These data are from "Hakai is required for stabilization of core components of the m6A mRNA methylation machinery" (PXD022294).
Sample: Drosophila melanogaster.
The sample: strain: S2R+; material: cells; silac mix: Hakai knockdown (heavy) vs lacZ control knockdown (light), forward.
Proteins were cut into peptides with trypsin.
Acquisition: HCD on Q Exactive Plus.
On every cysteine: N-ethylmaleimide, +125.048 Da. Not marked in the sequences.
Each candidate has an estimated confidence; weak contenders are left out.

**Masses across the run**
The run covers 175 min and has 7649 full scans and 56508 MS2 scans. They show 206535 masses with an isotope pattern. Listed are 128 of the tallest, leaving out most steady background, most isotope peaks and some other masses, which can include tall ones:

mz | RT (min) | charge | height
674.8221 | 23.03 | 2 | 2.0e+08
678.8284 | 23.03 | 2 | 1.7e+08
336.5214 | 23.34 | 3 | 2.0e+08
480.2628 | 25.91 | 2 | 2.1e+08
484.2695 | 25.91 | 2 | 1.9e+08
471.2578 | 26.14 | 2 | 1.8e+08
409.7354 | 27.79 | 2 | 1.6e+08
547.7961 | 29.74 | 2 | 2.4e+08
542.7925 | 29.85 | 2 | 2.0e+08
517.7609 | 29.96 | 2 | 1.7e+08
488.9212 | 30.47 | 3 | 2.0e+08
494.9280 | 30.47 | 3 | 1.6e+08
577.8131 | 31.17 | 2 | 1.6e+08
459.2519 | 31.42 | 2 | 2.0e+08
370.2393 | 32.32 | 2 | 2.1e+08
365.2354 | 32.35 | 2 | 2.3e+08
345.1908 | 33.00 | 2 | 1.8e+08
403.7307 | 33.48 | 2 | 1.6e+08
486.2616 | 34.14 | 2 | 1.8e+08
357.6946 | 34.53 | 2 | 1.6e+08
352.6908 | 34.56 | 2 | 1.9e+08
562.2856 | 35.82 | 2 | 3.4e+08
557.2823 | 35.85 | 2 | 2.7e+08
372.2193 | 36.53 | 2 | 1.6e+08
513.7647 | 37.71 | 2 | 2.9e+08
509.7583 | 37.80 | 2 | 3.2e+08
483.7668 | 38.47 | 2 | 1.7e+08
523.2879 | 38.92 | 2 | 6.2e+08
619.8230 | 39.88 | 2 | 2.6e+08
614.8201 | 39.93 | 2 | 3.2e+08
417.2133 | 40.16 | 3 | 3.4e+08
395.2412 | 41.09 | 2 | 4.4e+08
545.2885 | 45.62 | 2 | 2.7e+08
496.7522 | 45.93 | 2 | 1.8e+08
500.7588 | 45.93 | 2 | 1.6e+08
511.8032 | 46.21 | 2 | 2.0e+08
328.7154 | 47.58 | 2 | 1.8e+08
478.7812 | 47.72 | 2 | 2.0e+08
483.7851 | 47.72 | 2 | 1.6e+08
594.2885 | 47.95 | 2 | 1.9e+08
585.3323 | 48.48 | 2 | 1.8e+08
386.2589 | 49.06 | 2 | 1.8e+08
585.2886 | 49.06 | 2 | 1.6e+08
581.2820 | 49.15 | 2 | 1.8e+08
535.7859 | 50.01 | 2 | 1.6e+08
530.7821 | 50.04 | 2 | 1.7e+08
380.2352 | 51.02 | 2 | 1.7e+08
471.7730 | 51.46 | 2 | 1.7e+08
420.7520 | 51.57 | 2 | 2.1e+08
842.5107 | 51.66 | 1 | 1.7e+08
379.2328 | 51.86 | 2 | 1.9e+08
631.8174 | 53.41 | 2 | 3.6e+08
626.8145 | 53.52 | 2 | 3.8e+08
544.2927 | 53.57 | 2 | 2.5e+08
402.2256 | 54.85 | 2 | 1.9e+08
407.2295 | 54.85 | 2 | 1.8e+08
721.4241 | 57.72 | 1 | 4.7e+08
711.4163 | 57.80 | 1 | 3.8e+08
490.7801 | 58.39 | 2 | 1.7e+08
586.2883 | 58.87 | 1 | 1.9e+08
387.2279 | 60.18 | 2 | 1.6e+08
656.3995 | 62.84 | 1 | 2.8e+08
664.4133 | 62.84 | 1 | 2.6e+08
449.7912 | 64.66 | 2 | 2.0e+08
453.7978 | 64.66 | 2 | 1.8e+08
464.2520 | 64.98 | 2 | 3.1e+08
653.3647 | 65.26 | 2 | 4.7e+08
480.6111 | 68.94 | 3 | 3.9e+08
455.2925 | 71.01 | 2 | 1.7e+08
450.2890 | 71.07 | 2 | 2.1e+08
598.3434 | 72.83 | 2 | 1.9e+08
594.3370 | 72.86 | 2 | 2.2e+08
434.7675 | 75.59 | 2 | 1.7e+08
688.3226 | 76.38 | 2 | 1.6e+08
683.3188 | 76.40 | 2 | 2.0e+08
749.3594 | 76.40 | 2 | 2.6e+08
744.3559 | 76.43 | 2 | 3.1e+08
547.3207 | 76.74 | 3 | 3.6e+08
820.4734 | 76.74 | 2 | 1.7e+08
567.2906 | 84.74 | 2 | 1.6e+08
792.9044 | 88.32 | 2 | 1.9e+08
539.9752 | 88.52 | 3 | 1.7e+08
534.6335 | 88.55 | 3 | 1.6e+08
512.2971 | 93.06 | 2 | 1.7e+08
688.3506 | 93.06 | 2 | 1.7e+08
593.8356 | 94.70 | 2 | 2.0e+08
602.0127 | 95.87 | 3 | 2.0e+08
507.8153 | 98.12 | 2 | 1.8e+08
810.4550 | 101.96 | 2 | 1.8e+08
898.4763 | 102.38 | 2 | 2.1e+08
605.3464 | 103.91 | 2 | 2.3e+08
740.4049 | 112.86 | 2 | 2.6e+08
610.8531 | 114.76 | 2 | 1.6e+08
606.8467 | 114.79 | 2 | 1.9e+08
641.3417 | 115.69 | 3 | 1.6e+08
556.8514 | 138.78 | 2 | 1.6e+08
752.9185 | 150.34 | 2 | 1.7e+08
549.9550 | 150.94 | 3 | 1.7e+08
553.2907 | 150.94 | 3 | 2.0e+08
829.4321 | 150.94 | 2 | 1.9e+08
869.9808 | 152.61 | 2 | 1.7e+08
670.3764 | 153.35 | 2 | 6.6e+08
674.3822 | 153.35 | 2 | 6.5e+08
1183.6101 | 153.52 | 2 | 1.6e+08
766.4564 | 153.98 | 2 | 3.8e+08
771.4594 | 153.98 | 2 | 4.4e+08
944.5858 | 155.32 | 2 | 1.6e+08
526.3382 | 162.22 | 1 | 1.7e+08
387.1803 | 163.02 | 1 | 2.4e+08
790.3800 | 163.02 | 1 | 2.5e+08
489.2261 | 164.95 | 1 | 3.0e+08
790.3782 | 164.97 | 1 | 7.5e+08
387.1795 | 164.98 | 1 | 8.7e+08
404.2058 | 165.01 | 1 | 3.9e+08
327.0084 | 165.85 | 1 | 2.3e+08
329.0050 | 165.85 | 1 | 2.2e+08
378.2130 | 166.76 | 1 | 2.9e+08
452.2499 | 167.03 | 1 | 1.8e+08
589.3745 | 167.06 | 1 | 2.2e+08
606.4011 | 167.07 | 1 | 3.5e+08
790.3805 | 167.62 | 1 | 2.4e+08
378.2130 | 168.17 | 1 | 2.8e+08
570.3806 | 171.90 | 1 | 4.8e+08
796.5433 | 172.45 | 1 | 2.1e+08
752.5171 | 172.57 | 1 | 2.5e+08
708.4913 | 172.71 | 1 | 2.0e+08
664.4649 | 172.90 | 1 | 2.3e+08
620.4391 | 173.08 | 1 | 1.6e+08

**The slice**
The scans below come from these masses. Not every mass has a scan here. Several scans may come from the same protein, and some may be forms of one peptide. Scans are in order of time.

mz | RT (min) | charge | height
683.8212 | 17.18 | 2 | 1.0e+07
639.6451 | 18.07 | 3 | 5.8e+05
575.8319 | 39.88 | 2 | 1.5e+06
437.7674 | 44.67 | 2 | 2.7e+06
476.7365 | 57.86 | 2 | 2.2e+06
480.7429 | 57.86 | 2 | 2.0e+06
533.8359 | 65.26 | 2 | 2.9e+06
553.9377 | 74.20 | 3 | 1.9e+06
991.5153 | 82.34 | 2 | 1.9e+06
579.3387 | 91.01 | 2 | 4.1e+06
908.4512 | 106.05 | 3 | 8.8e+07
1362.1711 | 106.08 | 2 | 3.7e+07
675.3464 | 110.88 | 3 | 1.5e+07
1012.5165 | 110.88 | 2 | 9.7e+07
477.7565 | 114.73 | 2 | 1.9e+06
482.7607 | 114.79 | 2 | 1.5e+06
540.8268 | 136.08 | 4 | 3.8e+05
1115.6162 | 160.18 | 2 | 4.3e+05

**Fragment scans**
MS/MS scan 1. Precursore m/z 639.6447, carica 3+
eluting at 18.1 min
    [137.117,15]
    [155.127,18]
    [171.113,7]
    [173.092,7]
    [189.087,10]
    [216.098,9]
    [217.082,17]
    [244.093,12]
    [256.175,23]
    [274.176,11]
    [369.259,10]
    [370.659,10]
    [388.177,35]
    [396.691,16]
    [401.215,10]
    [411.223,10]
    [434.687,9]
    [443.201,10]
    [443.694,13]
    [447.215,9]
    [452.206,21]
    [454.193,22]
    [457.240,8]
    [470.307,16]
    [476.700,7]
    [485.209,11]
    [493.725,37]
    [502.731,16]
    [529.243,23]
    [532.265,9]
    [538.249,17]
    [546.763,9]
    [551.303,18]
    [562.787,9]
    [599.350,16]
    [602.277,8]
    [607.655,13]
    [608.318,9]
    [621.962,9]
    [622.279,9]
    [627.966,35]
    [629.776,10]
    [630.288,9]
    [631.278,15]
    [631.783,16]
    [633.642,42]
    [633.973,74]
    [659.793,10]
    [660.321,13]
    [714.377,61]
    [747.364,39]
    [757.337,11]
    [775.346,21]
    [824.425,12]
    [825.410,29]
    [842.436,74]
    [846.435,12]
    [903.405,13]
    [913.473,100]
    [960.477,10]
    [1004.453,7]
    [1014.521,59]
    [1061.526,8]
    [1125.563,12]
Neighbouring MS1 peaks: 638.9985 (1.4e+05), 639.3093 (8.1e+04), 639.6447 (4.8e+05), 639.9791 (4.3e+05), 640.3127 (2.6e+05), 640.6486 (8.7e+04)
Candidates, best first: {"HK[Label:13C(6)15N(2)]EEQDQTAQDETLTK[Label:13C(6)15N(2)]": "99%"}
Labelled peaks: [(155.13, "y(1)"), (256.18, "y(2)"), (369.26, "y(3)"), (470.31, "y(4)"), (599.35, "y(5)"), (714.38, "y(6)"), (842.44, "y(7)"), (913.47, "y(8)"), (457.24, "y(8)++"), (1014.52, "y(9)"), (274.18, "b(2)"), (532.27, "b(4)"), (660.32, "b(5)"), (775.35, "b(6)"), (388.18, "b(6)++"), (903.41, "b(7)"), (452.21, "b(7)++"), (1004.45, "b(8)"), (502.73, "b(8)++"), (538.25, "b(9)++"), (602.28, "b(10)++"), (659.79, "b(11)++"), (137.12, "y(1)-H2O"), (824.43, "y(7)-H2O"), (825.41, "y(7)-NH3"), (1125.56, "y(10)-NH3"), (562.79, "y(10)-H2O++"), (757.34, "b(6)-H2O"), (443.20, "b(7)-H2O++"), (443.69, "b(7)-NH3++"), (493.73, "b(8)-H2O++"), (529.24, "b(9)-H2O++"), (633.64, "precursor-H2O+++"), (633.97, "precursor-NH3+++"), (173.09, "internal TA"), (216.10, "internal QD-CO"), (244.09, "internal QD")]

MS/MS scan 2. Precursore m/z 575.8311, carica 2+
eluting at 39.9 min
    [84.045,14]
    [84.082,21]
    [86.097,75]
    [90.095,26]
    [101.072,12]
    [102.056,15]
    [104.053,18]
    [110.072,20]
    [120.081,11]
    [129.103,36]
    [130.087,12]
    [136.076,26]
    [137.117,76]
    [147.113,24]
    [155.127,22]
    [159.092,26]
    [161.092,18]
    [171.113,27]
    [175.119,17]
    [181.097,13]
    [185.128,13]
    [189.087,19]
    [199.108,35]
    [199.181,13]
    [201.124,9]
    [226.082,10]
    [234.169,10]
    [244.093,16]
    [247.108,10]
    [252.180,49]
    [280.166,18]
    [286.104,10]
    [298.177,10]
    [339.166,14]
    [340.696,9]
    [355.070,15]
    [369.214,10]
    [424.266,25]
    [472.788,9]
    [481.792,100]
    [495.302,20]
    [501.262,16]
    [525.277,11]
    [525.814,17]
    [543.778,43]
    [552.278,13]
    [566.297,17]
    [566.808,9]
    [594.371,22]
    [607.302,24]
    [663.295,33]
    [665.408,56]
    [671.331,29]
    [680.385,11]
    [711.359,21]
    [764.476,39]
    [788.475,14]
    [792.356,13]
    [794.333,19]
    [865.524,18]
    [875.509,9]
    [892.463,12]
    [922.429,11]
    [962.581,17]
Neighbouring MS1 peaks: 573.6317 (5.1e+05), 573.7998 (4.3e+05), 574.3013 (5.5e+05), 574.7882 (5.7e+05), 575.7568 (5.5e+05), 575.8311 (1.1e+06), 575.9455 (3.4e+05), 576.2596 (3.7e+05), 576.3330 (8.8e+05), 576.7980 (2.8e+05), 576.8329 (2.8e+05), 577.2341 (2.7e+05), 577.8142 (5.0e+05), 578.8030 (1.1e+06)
Candidates, best first: {"TSPTVAVAPTAK[Label:13C(6)15N(2)]": "99%"}
Labelled peaks: [(155.13, "y(1)"), (424.27, "y(4)"), (495.30, "y(5)"), (594.37, "y(6)"), (665.41, "y(7)"), (764.48, "y(8)"), (865.52, "y(9)"), (962.58, "y(10)"), (481.79, "y(10)++"), (189.09, "b(2)"), (137.12, "y(1)-H2O"), (472.79, "y(10)-H2O++"), (161.09, "a(2)"), (280.17, "internal PTV-H2O"), (298.18, "internal PTV"), (369.21, "internal PTVA")]

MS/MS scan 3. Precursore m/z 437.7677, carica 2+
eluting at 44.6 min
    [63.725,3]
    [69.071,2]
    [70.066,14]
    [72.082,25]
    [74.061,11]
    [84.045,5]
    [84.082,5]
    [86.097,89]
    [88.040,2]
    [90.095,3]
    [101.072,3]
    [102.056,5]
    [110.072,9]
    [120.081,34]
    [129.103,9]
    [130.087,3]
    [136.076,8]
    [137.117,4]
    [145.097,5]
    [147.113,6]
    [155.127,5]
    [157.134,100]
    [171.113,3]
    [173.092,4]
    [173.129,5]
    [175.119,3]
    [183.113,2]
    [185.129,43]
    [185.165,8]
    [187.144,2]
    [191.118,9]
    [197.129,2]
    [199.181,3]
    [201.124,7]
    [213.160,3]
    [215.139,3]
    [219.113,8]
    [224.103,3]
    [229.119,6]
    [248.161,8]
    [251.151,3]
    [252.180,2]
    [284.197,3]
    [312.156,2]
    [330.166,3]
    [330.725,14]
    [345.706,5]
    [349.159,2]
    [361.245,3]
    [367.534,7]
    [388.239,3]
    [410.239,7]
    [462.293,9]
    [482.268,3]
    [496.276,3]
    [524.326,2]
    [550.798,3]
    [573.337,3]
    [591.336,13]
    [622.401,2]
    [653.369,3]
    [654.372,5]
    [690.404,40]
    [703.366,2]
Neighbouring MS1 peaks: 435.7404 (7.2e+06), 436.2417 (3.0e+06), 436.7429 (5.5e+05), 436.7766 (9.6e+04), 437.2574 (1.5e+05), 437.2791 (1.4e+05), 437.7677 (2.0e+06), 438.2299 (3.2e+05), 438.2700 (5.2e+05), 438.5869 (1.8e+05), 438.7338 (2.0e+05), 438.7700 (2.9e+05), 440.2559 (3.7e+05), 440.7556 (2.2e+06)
Candidates, best first: {"AIVETITK": "99%"}
Labelled peaks: [(147.11, "y(1)"), (248.16, "y(2)"), (361.25, "y(3)"), (462.29, "y(4)"), (591.34, "y(5)"), (690.40, "y(6)"), (345.71, "y(6)++"), (185.13, "b(2)"), (284.20, "b(3)"), (129.10, "y(1)-H2O"), (130.09, "y(1)-NH3"), (496.28, "b(5)-H2O"), (157.13, "a(2)"), (185.17, "internal IV-CO"), (187.14, "internal TI-CO"), (197.13, "internal TI-H2O"), (201.12, "internal VE-CO"), (213.16, "internal IV"), (215.14, "internal TI"), (229.12, "internal VE"), (312.16, "internal VET-H2O"), (330.17, "internal VET"), (72.08, "V immonium"), (74.06, "T immonium"), (84.05, "E-H2O immonium"), (84.08, "K-NH3 immonium"), (86.10, "L/I immonium"), (102.06, "E immonium")]

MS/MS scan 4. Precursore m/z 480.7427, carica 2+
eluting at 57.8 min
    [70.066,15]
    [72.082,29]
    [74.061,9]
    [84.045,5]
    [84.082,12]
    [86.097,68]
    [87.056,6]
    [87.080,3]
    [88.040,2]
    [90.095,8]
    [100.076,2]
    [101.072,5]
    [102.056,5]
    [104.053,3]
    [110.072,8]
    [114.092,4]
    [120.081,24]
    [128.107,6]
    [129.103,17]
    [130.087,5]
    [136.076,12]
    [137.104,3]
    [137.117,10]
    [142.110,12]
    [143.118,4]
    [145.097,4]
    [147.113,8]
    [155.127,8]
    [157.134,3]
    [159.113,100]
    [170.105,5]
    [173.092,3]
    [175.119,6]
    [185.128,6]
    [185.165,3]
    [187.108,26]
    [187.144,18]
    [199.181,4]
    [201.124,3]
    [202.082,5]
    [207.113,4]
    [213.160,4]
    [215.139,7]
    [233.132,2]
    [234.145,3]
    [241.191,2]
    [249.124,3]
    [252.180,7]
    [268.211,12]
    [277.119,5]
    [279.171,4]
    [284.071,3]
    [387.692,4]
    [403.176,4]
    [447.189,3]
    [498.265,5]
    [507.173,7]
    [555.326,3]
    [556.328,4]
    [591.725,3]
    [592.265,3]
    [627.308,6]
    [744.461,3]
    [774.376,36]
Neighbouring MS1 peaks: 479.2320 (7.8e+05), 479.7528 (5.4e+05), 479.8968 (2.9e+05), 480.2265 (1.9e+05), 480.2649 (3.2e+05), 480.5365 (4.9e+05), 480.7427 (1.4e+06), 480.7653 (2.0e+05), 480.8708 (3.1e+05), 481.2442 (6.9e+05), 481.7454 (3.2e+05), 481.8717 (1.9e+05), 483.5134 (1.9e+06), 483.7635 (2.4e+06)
Candidates, best first: {"SVFEDDIK[Label:13C(6)15N(2)]": "98%"}
Labelled peaks: [(155.13, "y(1)"), (268.21, "y(2)"), (498.27, "y(4)"), (627.31, "y(5)"), (774.38, "y(6)"), (387.69, "y(6)++"), (187.11, "b(2)"), (137.12, "y(1)-H2O"), (159.11, "a(2)"), (249.12, "internal FE-CO"), (277.12, "internal FE"), (507.17, "internal FEDD"), (72.08, "V immonium"), (84.05, "E-H2O immonium"), (86.10, "L/I immonium"), (88.04, "D immonium"), (102.06, "E immonium"), (120.08, "F immonium")]

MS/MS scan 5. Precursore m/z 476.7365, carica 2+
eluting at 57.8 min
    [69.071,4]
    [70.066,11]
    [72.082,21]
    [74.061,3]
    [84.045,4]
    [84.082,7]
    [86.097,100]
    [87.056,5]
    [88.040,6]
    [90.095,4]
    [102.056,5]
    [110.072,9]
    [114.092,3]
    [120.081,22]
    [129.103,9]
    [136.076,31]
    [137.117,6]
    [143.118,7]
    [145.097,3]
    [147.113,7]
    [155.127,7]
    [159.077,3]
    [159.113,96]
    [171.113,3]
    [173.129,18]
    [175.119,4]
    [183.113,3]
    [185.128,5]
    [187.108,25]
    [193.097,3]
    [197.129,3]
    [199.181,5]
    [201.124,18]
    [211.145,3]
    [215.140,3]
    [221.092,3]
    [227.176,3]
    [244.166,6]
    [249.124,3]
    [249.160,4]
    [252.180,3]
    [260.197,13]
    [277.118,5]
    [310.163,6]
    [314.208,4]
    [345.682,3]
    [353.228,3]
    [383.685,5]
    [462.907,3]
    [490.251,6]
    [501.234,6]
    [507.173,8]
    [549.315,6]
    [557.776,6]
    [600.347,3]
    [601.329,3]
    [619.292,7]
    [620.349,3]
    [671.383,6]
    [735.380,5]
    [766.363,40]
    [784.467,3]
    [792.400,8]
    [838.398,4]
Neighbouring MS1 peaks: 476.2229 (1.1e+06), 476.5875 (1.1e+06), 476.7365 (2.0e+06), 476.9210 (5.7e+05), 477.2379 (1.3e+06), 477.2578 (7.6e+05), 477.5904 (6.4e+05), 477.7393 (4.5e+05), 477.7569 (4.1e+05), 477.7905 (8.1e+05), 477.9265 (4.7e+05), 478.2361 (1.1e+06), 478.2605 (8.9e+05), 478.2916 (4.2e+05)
Relative to scan 4, the neutral mass is about 8.01 Da lighter. The peaks in common include that scan's b(2). Moved by the same mass: that scan's y(1) to 147.11, y(2) to 260.20, y(4) to 490.25, y(5) to 619.29, y(6) to 766.36.
Candidates, best first: {"SVFEDDIK": "98%"}
Labelled peaks: [(147.11, "y(1)"), (260.20, "y(2)"), (490.25, "y(4)"), (619.29, "y(5)"), (766.36, "y(6)"), (383.69, "y(6)++"), (187.11, "b(2)"), (129.10, "y(1)-H2O"), (159.11, "a(2)"), (249.12, "internal FE-CO"), (277.12, "internal FE"), (507.17, "internal FEDD"), (72.08, "V immonium"), (84.05, "E-H2O immonium"), (84.08, "K-NH3 immonium"), (86.10, "L/I immonium"), (88.04, "D immonium"), (102.06, "E immonium"), (120.08, "F immonium")]

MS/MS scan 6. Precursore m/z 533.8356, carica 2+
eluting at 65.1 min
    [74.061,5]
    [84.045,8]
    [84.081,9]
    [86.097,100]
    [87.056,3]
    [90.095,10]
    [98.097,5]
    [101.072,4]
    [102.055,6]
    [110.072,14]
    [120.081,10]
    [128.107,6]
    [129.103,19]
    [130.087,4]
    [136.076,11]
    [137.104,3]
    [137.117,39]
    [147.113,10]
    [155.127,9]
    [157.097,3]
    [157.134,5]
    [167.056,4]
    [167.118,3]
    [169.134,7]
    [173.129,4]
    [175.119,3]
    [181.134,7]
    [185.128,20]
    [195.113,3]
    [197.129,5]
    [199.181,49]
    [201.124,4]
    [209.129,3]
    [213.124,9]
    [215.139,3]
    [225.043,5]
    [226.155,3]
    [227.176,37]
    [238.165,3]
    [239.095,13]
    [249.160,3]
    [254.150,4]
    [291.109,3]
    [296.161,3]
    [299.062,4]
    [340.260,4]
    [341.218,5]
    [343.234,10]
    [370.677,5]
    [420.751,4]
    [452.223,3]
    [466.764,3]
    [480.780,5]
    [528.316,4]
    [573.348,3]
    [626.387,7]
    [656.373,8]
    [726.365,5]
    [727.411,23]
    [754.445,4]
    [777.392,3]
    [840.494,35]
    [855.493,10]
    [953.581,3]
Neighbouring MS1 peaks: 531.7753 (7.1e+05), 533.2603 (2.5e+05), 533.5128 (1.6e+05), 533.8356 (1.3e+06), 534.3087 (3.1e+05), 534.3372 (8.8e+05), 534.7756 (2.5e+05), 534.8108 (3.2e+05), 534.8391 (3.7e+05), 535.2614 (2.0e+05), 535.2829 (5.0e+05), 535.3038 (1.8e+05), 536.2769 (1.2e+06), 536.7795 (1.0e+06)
Candidates, best first: {"LLLAQNAPVK": "99%"}
Labelled peaks: [(147.11, "y(1)"), (343.23, "y(3)"), (528.32, "y(5)"), (656.37, "y(6)"), (727.41, "y(7)"), (840.49, "y(8)"), (420.75, "y(8)++"), (953.58, "y(9)"), (227.18, "b(2)"), (340.26, "b(3)"), (129.10, "y(1)-H2O"), (130.09, "y(1)-NH3"), (199.18, "a(2)"), (157.13, "internal LA-CO"), (169.13, "internal PV-CO"), (185.13, "internal LA"), (197.13, "internal PV"), (84.05, "Q-NH3 immonium"), (84.08, "K-NH3 immonium"), (86.10, "L/I immonium"), (87.06, "N immonium"), (101.07, "Q immonium")]

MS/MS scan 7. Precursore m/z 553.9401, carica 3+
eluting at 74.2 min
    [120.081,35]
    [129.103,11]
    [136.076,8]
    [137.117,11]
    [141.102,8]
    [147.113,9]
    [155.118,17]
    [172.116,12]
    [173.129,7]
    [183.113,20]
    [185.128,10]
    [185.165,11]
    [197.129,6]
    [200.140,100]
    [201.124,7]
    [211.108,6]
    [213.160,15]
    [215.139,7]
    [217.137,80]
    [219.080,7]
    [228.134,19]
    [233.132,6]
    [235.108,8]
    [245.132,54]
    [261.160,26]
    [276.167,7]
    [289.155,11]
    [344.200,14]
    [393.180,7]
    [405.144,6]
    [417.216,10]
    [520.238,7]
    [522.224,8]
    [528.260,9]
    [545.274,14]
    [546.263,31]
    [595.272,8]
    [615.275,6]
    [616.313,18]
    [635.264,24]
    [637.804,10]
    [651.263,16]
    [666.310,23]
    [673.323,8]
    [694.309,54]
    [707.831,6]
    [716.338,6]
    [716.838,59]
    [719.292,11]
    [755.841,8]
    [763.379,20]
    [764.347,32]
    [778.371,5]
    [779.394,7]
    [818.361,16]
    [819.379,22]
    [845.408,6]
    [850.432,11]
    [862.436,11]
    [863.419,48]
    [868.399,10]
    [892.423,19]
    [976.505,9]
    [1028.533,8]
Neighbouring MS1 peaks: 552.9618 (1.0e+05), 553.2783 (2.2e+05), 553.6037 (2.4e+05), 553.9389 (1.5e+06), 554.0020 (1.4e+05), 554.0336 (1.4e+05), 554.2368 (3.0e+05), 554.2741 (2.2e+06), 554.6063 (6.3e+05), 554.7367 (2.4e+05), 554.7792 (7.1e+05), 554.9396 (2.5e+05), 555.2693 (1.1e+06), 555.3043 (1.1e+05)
Candidates, best first: unidentified

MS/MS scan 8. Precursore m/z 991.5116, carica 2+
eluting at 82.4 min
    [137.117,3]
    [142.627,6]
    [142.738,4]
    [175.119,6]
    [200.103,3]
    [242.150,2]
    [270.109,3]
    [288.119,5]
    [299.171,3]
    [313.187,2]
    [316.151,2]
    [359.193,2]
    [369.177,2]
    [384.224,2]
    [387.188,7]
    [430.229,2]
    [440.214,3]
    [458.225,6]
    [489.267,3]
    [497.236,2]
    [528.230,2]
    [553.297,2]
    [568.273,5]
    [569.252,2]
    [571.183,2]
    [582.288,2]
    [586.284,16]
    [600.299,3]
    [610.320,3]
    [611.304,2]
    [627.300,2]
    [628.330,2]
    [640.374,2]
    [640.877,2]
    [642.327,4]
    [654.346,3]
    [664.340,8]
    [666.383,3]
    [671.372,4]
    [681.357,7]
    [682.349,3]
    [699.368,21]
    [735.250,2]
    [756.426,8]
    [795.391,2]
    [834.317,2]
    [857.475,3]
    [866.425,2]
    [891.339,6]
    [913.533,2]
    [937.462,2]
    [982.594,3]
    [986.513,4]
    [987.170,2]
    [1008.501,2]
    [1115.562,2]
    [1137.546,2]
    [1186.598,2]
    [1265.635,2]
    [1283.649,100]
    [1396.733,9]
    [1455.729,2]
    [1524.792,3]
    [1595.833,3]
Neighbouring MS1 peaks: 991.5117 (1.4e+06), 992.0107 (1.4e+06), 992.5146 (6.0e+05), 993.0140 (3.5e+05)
Candidates, best first: {"ASEVAQIPAEETPAVAAAEK": "99%"}
Labelled peaks: [(489.27, "y(5)"), (756.43, "y(8)"), (857.48, "y(9)"), (986.51, "y(10)"), (1115.56, "y(11)"), (1186.60, "y(12)"), (1283.65, "y(13)"), (642.33, "y(13)++"), (1396.73, "y(14)"), (1524.79, "y(15)"), (1595.83, "y(16)"), (288.12, "b(3)"), (387.19, "b(4)"), (458.23, "b(5)"), (586.28, "b(6)"), (699.37, "b(7)"), (1265.64, "y(13)-H2O"), (270.11, "b(3)-H2O"), (369.18, "b(4)-H2O"), (440.21, "b(5)-H2O"), (568.27, "b(6)-H2O"), (569.25, "b(6)-NH3"), (681.36, "b(7)-H2O"), (359.19, "a(4)"), (430.23, "a(5)"), (671.37, "a(7)"), (200.10, "internal AQ"), (242.15, "internal QI"), (299.17, "internal VAQ"), (313.19, "internal AQI"), (316.15, "internal SEV"), (528.23, "internal PAEET")]

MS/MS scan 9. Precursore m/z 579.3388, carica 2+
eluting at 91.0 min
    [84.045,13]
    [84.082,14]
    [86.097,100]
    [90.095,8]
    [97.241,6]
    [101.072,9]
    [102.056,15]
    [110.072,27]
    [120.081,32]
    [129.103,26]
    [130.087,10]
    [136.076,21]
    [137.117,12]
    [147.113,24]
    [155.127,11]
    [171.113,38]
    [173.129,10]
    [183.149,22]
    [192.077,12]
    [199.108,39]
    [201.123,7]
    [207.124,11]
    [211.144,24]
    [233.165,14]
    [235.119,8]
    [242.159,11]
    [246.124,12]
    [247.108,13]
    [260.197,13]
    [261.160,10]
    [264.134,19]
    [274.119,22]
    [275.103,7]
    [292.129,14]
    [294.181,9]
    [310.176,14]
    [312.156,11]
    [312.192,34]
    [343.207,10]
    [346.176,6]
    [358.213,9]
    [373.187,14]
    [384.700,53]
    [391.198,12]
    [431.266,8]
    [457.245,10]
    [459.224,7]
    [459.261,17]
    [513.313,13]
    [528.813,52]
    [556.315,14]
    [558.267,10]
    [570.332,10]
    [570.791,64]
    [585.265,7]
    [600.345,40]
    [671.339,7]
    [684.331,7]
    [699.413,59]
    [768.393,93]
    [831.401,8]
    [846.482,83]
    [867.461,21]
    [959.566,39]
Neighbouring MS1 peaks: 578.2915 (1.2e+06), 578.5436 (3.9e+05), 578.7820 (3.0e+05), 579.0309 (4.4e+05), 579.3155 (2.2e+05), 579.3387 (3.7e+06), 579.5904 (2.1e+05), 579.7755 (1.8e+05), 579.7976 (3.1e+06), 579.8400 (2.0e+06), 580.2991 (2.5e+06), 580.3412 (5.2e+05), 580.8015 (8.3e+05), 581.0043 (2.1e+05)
Candidates, best first: no reliable match
Some peaks fit a peptide that may have been co-isolated: QYVPDVFYK, charge 2, m/z 579.80; its peaks: y(1) 147.11, b(2) 292.13, y(2) 310.18, b(3) 391.20, y(3) 457.25, y(4) 556.32, y(5) 671.34, y(6) 768.39, y(7) 867.46

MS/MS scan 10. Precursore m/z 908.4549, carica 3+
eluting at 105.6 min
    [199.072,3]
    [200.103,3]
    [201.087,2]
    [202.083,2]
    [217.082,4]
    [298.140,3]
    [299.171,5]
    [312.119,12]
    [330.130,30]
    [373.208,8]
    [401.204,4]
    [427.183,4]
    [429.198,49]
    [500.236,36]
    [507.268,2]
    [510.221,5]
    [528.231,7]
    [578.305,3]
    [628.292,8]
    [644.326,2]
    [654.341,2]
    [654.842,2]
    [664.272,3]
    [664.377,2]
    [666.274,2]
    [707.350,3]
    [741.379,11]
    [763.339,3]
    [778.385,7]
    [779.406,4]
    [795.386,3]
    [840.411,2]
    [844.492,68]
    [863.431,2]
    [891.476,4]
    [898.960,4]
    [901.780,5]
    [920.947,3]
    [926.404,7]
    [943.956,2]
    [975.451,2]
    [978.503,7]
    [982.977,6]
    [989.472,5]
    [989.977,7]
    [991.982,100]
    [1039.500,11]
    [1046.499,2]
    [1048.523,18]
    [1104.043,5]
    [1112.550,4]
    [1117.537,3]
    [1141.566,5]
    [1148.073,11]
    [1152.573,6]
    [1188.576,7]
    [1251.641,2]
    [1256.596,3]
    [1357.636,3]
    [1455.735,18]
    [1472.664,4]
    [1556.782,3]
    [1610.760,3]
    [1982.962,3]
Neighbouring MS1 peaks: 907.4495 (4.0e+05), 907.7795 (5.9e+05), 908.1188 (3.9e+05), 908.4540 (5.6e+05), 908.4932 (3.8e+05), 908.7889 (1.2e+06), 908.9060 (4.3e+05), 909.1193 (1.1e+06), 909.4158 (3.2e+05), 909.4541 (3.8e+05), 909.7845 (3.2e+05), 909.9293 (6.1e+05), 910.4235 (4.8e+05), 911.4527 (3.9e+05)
Candidates, best first: {"[Acetyl]-ASEVAQIPAEETPAVAAAEKSEEPEK": "90%"}
Labelled peaks: [(373.21, "y(3)"), (1046.50, "y(9)"), (1117.54, "y(10)"), (1188.58, "y(11)"), (644.33, "y(12)++"), (1455.74, "y(14)"), (1556.78, "y(15)"), (1982.96, "y(19)"), (991.98, "y(19)++"), (1048.52, "y(20)++"), (1112.55, "y(21)++"), (1148.07, "y(22)++"), (201.09, "b(2)"), (330.13, "b(3)"), (429.20, "b(4)"), (500.24, "b(5)"), (628.29, "b(6)"), (741.38, "b(7)"), (982.98, "y(19)-H2O++"), (1104.04, "y(21)-NH3++"), (312.12, "b(3)-H2O"), (401.20, "a(4)"), (199.07, "internal SE-H2O"), (200.10, "internal AQ"), (217.08, "internal SE"), (298.14, "internal PAE"), (299.17, "internal VAQ"), (427.18, "internal PAEE"), (528.23, "internal PAEET")]

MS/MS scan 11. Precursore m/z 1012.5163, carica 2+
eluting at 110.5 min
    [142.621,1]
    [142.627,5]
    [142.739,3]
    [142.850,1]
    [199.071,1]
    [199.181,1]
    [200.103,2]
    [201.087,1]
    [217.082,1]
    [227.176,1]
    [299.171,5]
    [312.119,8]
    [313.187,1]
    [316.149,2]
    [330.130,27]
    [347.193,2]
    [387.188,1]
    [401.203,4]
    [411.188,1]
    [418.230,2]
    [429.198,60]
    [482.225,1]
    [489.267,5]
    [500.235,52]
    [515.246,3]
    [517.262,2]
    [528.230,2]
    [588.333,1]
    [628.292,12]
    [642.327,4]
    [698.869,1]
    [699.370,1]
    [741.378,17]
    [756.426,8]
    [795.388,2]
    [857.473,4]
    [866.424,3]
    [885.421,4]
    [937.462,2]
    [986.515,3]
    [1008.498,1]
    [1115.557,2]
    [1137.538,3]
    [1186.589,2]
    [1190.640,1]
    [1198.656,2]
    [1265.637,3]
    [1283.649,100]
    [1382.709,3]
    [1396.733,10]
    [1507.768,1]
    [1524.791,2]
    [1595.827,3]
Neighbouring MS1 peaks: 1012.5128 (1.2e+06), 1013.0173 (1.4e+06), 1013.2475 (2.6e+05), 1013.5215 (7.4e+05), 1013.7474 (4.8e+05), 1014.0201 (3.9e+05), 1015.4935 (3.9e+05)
Compared with scan 8, the neutral mass is about 42.01 Da heavier. The peaks in common include scan 8's y(10), y(11), y(12), y(13), y(13)++, y(14), y(15) and y(16). Moved by the same mass: that scan's b(3) to 330.13, b(4) to 429.20, b(5) to 500.24, b(6) to 628.29, b(7) to 741.38.
Candidates, best first: {"[Acetyl]-ASEVAQIPAEETPAVAAAEK": "99%"}
Labelled peaks: [(347.19, "y(3)"), (418.23, "y(4)"), (489.27, "y(5)"), (588.33, "y(6)"), (756.43, "y(8)"), (857.47, "y(9)"), (986.52, "y(10)"), (1115.56, "y(11)"), (1186.59, "y(12)"), (1283.65, "y(13)"), (642.33, "y(13)++"), (1396.73, "y(14)"), (698.87, "y(14)++"), (1524.79, "y(15)"), (1595.83, "y(16)"), (201.09, "b(2)"), (330.13, "b(3)"), (429.20, "b(4)"), (500.24, "b(5)"), (628.29, "b(6)"), (741.38, "b(7)"), (401.20, "y(4)-NH3"), (1265.64, "y(13)-H2O"), (1507.77, "y(15)-NH3"), (312.12, "b(3)-H2O"), (411.19, "b(4)-H2O"), (482.23, "b(5)-H2O"), (199.07, "internal SE-H2O"), (200.10, "internal AQ"), (217.08, "internal SE"), (299.17, "internal VAQ"), (313.19, "internal AQI"), (316.15, "internal SEV"), (387.19, "internal SEVA"), (528.23, "internal PAEET"), (699.37, "y(14)++ isotope")]

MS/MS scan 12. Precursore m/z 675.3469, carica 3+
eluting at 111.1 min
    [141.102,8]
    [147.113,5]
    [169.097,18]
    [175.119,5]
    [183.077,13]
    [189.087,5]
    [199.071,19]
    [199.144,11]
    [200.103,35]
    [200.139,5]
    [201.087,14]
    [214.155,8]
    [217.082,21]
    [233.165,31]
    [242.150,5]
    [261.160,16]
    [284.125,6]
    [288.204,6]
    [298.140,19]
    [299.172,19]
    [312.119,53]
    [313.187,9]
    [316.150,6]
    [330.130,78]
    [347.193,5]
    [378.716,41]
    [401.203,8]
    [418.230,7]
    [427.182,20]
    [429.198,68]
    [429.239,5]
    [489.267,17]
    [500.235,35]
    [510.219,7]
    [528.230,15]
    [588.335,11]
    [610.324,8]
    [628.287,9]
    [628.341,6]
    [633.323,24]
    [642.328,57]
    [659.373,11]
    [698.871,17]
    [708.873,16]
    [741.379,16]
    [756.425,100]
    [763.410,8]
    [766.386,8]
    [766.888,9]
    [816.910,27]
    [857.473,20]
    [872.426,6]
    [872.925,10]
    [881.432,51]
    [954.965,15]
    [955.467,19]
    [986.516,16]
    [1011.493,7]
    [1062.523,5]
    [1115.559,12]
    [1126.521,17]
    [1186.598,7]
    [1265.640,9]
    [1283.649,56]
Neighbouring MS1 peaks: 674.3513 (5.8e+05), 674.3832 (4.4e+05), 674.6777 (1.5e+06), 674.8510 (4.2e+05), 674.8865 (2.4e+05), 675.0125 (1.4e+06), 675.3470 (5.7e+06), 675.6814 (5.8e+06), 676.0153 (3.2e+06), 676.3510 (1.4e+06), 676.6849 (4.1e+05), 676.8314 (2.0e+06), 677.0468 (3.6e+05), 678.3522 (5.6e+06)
Same neutral mass as scan 11, at another charge. Recurring here: that scan's y(8), y(9), y(10), y(11), y(12), y(13), y(13)++ and y(14)++.
Candidates, best first: {"[Acetyl]-ASEVAQIPAEETPAVAAAEK": "99%"}
Labelled peaks: [(147.11, "y(1)"), (347.19, "y(3)"), (418.23, "y(4)"), (489.27, "y(5)"), (588.34, "y(6)"), (659.37, "y(7)"), (756.43, "y(8)"), (378.72, "y(8)++"), (857.47, "y(9)"), (429.24, "y(9)++"), (986.52, "y(10)"), (1115.56, "y(11)"), (1186.60, "y(12)"), (1283.65, "y(13)"), (642.33, "y(13)++"), (698.87, "y(14)++"), (201.09, "b(2)"), (330.13, "b(3)"), (429.20, "b(4)"), (500.24, "b(5)"), (741.38, "b(7)"), (401.20, "y(4)-NH3"), (1265.64, "y(13)-H2O"), (633.32, "y(13)-H2O++"), (183.08, "b(2)-H2O"), (312.12, "b(3)-H2O"), (141.10, "internal PA-CO"), (169.10, "internal PA"), (189.09, "internal SE-CO"), (199.07, "internal SE-H2O"), (200.10, "internal AQ"), (214.16, "internal QI-CO"), (217.08, "internal SE"), (242.15, "internal QI"), (298.14, "internal PAE"), (299.17, "internal VAQ"), (313.19, "internal AQI"), (316.15, "internal SEV"), (427.18, "internal PAEE"), (528.23, "internal PAEET")]

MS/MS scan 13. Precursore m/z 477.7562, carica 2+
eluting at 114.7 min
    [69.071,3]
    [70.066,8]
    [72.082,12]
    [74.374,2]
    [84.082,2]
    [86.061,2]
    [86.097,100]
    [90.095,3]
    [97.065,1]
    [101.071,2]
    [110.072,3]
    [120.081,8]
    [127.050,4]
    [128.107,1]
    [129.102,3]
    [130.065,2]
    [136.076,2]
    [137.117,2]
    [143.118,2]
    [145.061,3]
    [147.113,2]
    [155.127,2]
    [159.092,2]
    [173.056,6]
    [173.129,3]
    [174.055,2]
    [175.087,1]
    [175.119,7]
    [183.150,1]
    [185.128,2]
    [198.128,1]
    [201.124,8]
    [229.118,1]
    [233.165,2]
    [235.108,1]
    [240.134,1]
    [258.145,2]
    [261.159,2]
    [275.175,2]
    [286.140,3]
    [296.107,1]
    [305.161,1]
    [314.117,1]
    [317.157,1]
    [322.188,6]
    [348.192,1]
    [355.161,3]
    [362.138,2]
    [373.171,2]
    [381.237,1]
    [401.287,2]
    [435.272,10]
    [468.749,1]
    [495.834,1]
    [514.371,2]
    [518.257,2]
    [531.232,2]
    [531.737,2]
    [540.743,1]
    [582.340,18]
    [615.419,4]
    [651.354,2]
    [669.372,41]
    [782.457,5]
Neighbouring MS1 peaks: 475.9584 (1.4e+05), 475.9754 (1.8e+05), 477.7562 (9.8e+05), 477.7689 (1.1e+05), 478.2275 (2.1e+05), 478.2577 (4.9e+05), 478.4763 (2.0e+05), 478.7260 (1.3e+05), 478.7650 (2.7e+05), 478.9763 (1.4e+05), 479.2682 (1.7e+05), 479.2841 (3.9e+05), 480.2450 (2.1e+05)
Candidates, best first: {"GDISFLFR": "99%"}
Labelled peaks: [(175.12, "y(1)"), (322.19, "y(2)"), (435.27, "y(3)"), (582.34, "y(4)"), (669.37, "y(5)"), (782.46, "y(6)"), (173.06, "b(2)"), (286.14, "b(3)"), (373.17, "b(4)"), (305.16, "y(2)-NH3"), (355.16, "b(4)-H2O"), (145.06, "a(2)"), (258.15, "a(3)"), (468.75, "precursor-H2O++"), (173.13, "internal IS-CO"), (201.12, "internal IS"), (229.12, "internal DI"), (233.17, "internal FL-CO"), (235.11, "internal SF"), (261.16, "internal FL"), (348.19, "internal ISF"), (86.10, "L/I immonium"), (120.08, "F immonium")]

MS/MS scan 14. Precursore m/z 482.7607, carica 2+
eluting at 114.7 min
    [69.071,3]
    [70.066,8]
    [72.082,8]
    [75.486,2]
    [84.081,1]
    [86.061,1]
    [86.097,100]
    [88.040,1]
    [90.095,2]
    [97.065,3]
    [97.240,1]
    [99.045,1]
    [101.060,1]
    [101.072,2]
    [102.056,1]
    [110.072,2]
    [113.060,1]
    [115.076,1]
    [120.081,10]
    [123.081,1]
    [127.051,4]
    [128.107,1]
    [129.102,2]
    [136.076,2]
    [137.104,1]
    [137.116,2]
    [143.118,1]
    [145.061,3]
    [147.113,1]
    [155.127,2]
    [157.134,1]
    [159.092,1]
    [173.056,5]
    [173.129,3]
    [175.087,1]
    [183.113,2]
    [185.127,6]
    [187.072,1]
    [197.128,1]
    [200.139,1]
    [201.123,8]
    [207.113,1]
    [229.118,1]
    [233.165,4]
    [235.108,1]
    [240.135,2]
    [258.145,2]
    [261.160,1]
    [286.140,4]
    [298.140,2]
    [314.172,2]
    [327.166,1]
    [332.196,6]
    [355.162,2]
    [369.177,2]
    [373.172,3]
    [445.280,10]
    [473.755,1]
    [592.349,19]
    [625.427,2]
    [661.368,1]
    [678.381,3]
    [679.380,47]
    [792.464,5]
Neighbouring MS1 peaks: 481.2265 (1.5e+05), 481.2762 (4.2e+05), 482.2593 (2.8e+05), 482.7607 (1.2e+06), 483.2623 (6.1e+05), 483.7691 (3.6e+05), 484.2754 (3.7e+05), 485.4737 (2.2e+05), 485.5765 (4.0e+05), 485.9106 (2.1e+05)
Against scan 13, the neutral mass is about 10.01 Da heavier. Recurring here: scan 13's b(2), b(3) and b(4). Shifted by that mass: that scan's y(1) to 185.13, y(2) to 332.20, y(3) to 445.28, y(4) to 592.35, y(5) to 679.38.
Candidates, best first: {"GDISFLFR[Label:13C(6)15N(4)]": "99%"}
Labelled peaks: [(185.13, "y(1)"), (332.20, "y(2)"), (445.28, "y(3)"), (592.35, "y(4)"), (679.38, "y(5)"), (792.46, "y(6)"), (173.06, "b(2)"), (286.14, "b(3)"), (373.17, "b(4)"), (661.37, "y(5)-H2O"), (355.16, "b(4)-H2O"), (145.06, "a(2)"), (258.15, "a(3)"), (473.76, "precursor-H2O++"), (173.13, "internal IS-CO"), (183.11, "internal IS-H2O"), (201.12, "internal IS"), (207.11, "internal SF-CO"), (229.12, "internal DI"), (233.17, "internal FL-CO"), (235.11, "internal SF"), (261.16, "internal FL"), (86.10, "L/I immonium"), (88.04, "D immonium"), (120.08, "F immonium")]

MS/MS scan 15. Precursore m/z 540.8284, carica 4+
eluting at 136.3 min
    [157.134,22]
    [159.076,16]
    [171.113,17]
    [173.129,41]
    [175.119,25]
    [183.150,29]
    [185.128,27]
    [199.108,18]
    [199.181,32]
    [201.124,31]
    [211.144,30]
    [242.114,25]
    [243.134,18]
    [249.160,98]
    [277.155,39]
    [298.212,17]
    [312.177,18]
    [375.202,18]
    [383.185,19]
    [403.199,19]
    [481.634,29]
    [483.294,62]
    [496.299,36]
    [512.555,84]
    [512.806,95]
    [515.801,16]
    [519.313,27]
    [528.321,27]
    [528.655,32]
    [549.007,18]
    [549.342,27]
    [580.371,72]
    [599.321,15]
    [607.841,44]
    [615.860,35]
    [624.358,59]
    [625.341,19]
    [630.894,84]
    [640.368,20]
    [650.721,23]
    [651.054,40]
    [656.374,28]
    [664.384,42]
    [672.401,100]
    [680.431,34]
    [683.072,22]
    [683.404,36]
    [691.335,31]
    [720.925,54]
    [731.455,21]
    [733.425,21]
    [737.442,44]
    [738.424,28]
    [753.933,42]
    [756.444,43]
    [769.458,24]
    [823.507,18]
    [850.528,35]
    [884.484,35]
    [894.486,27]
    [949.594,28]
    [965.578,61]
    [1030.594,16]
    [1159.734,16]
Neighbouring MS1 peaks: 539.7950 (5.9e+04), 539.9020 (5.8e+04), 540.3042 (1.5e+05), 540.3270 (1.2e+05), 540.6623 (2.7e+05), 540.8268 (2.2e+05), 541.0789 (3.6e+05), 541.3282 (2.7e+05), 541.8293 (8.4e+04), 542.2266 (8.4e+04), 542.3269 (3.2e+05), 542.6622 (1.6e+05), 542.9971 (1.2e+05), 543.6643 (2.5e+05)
Candidates, best first: {"LPTGFPVKIEIPVLHTVTAK": "90%"}
Labelled peaks: [(519.31, "y(5)"), (656.37, "y(6)"), (769.46, "y(7)"), (965.58, "y(9)"), (483.29, "y(9)++"), (549.01, "y(15)+++"), (650.72, "y(18)+++"), (683.07, "y(19)+++"), (512.56, "y(19)++++"), (211.14, "b(2)"), (201.12, "y(2)-NH3"), (183.15, "a(2)"), (512.81, "y(19)++++ isotope"), (549.34, "y(15)+++ isotope"), (651.05, "y(18)+++ isotope"), (683.40, "y(19)+++ isotope")]
Probable second peptide in the scan: GTTVTPIVLLQALHR, charge 3, m/z 540.33; its peaks: b(2) 159.08, y(1) 175.12, y(2) 312.18, y(4) 496.30, y(5) 624.36, y(6) 737.44, y(7) 850.53, y(8) 949.59, y(10) 1159.73

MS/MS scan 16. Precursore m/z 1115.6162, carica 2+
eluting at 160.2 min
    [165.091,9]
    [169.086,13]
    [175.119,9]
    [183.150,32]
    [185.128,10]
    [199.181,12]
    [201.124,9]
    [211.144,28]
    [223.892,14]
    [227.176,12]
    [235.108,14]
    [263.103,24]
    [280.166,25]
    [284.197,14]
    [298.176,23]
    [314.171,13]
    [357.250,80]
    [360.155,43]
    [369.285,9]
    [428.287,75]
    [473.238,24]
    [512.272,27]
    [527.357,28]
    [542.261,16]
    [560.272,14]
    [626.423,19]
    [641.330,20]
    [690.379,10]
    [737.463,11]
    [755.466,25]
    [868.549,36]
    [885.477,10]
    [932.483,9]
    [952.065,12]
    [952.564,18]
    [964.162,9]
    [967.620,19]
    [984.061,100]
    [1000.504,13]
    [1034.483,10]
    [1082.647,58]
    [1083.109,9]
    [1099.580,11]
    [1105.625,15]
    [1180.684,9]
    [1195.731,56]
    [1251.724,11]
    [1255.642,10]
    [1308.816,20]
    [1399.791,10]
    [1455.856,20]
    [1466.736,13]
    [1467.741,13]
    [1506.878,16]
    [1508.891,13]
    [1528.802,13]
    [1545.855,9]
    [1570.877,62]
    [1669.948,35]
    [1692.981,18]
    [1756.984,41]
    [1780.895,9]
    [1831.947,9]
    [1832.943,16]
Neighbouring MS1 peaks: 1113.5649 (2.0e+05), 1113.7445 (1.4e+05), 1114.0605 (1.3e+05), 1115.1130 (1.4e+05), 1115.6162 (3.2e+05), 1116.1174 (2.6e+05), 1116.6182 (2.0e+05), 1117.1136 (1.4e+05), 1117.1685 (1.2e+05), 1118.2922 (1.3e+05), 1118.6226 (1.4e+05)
Candidates, best first: {"DFPLSVDM[Oxidation]LLDVLEVVAPLK via the M+1 peak": "99%"}
Labelled peaks: [(357.25, "y(3)"), (428.29, "y(4)"), (527.36, "y(5)"), (626.42, "y(6)"), (755.47, "y(7)"), (868.55, "y(8)"), (967.62, "y(9)"), (1082.65, "y(10)"), (1195.73, "y(11)"), (1308.82, "y(12)"), (1455.86, "y(13)"), (1570.88, "y(14)"), (1669.95, "y(15)"), (1756.98, "y(16)"), (984.06, "y(18)++"), (263.10, "b(2)"), (360.16, "b(3)"), (473.24, "b(4)"), (560.27, "b(5)"), (1034.48, "b(9)"), (737.46, "y(7)-H2O"), (1506.88, "y(14)-CH4SO"), (1692.98, "y(16)-CH4SO"), (952.07, "y(18)-CH4SO++"), (542.26, "b(5)-H2O"), (641.33, "b(6)-H2O"), (235.11, "a(2)"), (1083.11, "precursor-CH4SO++"), (183.15, "internal PL-CO"), (199.18, "internal LL-CO"), (201.12, "internal LS"), (211.14, "internal PL"), (227.18, "internal LL"), (280.17, "internal PLS-H2O"), (298.18, "internal PLS"), (512.27, "internal PLSVD"), (952.56, "y(18)-CH4SO++ isotope")]

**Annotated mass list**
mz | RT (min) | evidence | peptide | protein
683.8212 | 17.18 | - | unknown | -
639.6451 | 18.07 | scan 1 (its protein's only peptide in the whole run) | HK[Label:13C(6)15N(2)]EEQDQTAQDETLTK[Label:13C(6)15N(2)] | dSLC5A3 (rests on one peptide)
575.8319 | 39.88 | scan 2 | TSPTVAVAPTAK[Label:13C(6)15N(2)] | Uncharacterized protein, isoform C (A0A0B4KFB5)
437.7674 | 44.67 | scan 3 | AIVETITK | Uncharacterized protein, isoform C (A0A0B4KFB5)
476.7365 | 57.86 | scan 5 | SVFEDDIK | Uncharacterized protein, isoform C (A0A0B4KFB5)
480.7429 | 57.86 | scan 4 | SVFEDDIK[Label:13C(6)15N(2)] | Uncharacterized protein, isoform C (A0A0B4KFB5)
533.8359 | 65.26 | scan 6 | LLLAQNAPVK | Uncharacterized protein, isoform C (A0A0B4KFB5)
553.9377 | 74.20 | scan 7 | unknown | -
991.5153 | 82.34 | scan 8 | ASEVAQIPAEETPAVAAAEK | fax
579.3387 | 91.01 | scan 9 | unknown | -
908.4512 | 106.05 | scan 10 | [Acetyl]-ASEVAQIPAEETPAVAAAEKSEEPEK | fax
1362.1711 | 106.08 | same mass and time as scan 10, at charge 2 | [Acetyl]-ASEVAQIPAEETPAVAAAEKSEEPEK | fax
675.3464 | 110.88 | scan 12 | [Acetyl]-ASEVAQIPAEETPAVAAAEK | fax
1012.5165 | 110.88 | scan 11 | [Acetyl]-ASEVAQIPAEETPAVAAAEK | fax
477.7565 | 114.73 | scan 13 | GDISFLFR | Uncharacterized protein, isoform C (A0A0B4KFB5)
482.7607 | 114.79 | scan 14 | GDISFLFR[Label:13C(6)15N(4)] | Uncharacterized protein, isoform C (A0A0B4KFB5)
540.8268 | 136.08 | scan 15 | LPTGFPVKIEIPVLHTVTAK | Uncharacterized protein, isoform C (A0A0B4KFB5)
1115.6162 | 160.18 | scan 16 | DFPLSVDM[Oxidation]LLDVLEVVAPLK via the M+1 peak | Uncharacterized protein, isoform C (A0A0B4KFB5)

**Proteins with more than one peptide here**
- Scans 2, 3, 4, 5, 6, 13, 14, 15 and 16: 7 peptides of Uncharacterized protein, isoform C (Dmel\CG5742, A0A0B4KFB5). These scans cover residues 57-68, 90-97, 137-146, 250-257, 362-369, 459-478 and 491-510 of its 585 residues.
- Scans 8, 10, 11 and 12: 2 peptides of Failed axon connections (fax, Q95RI5). These scans cover residues 2-27 of its 418 residues.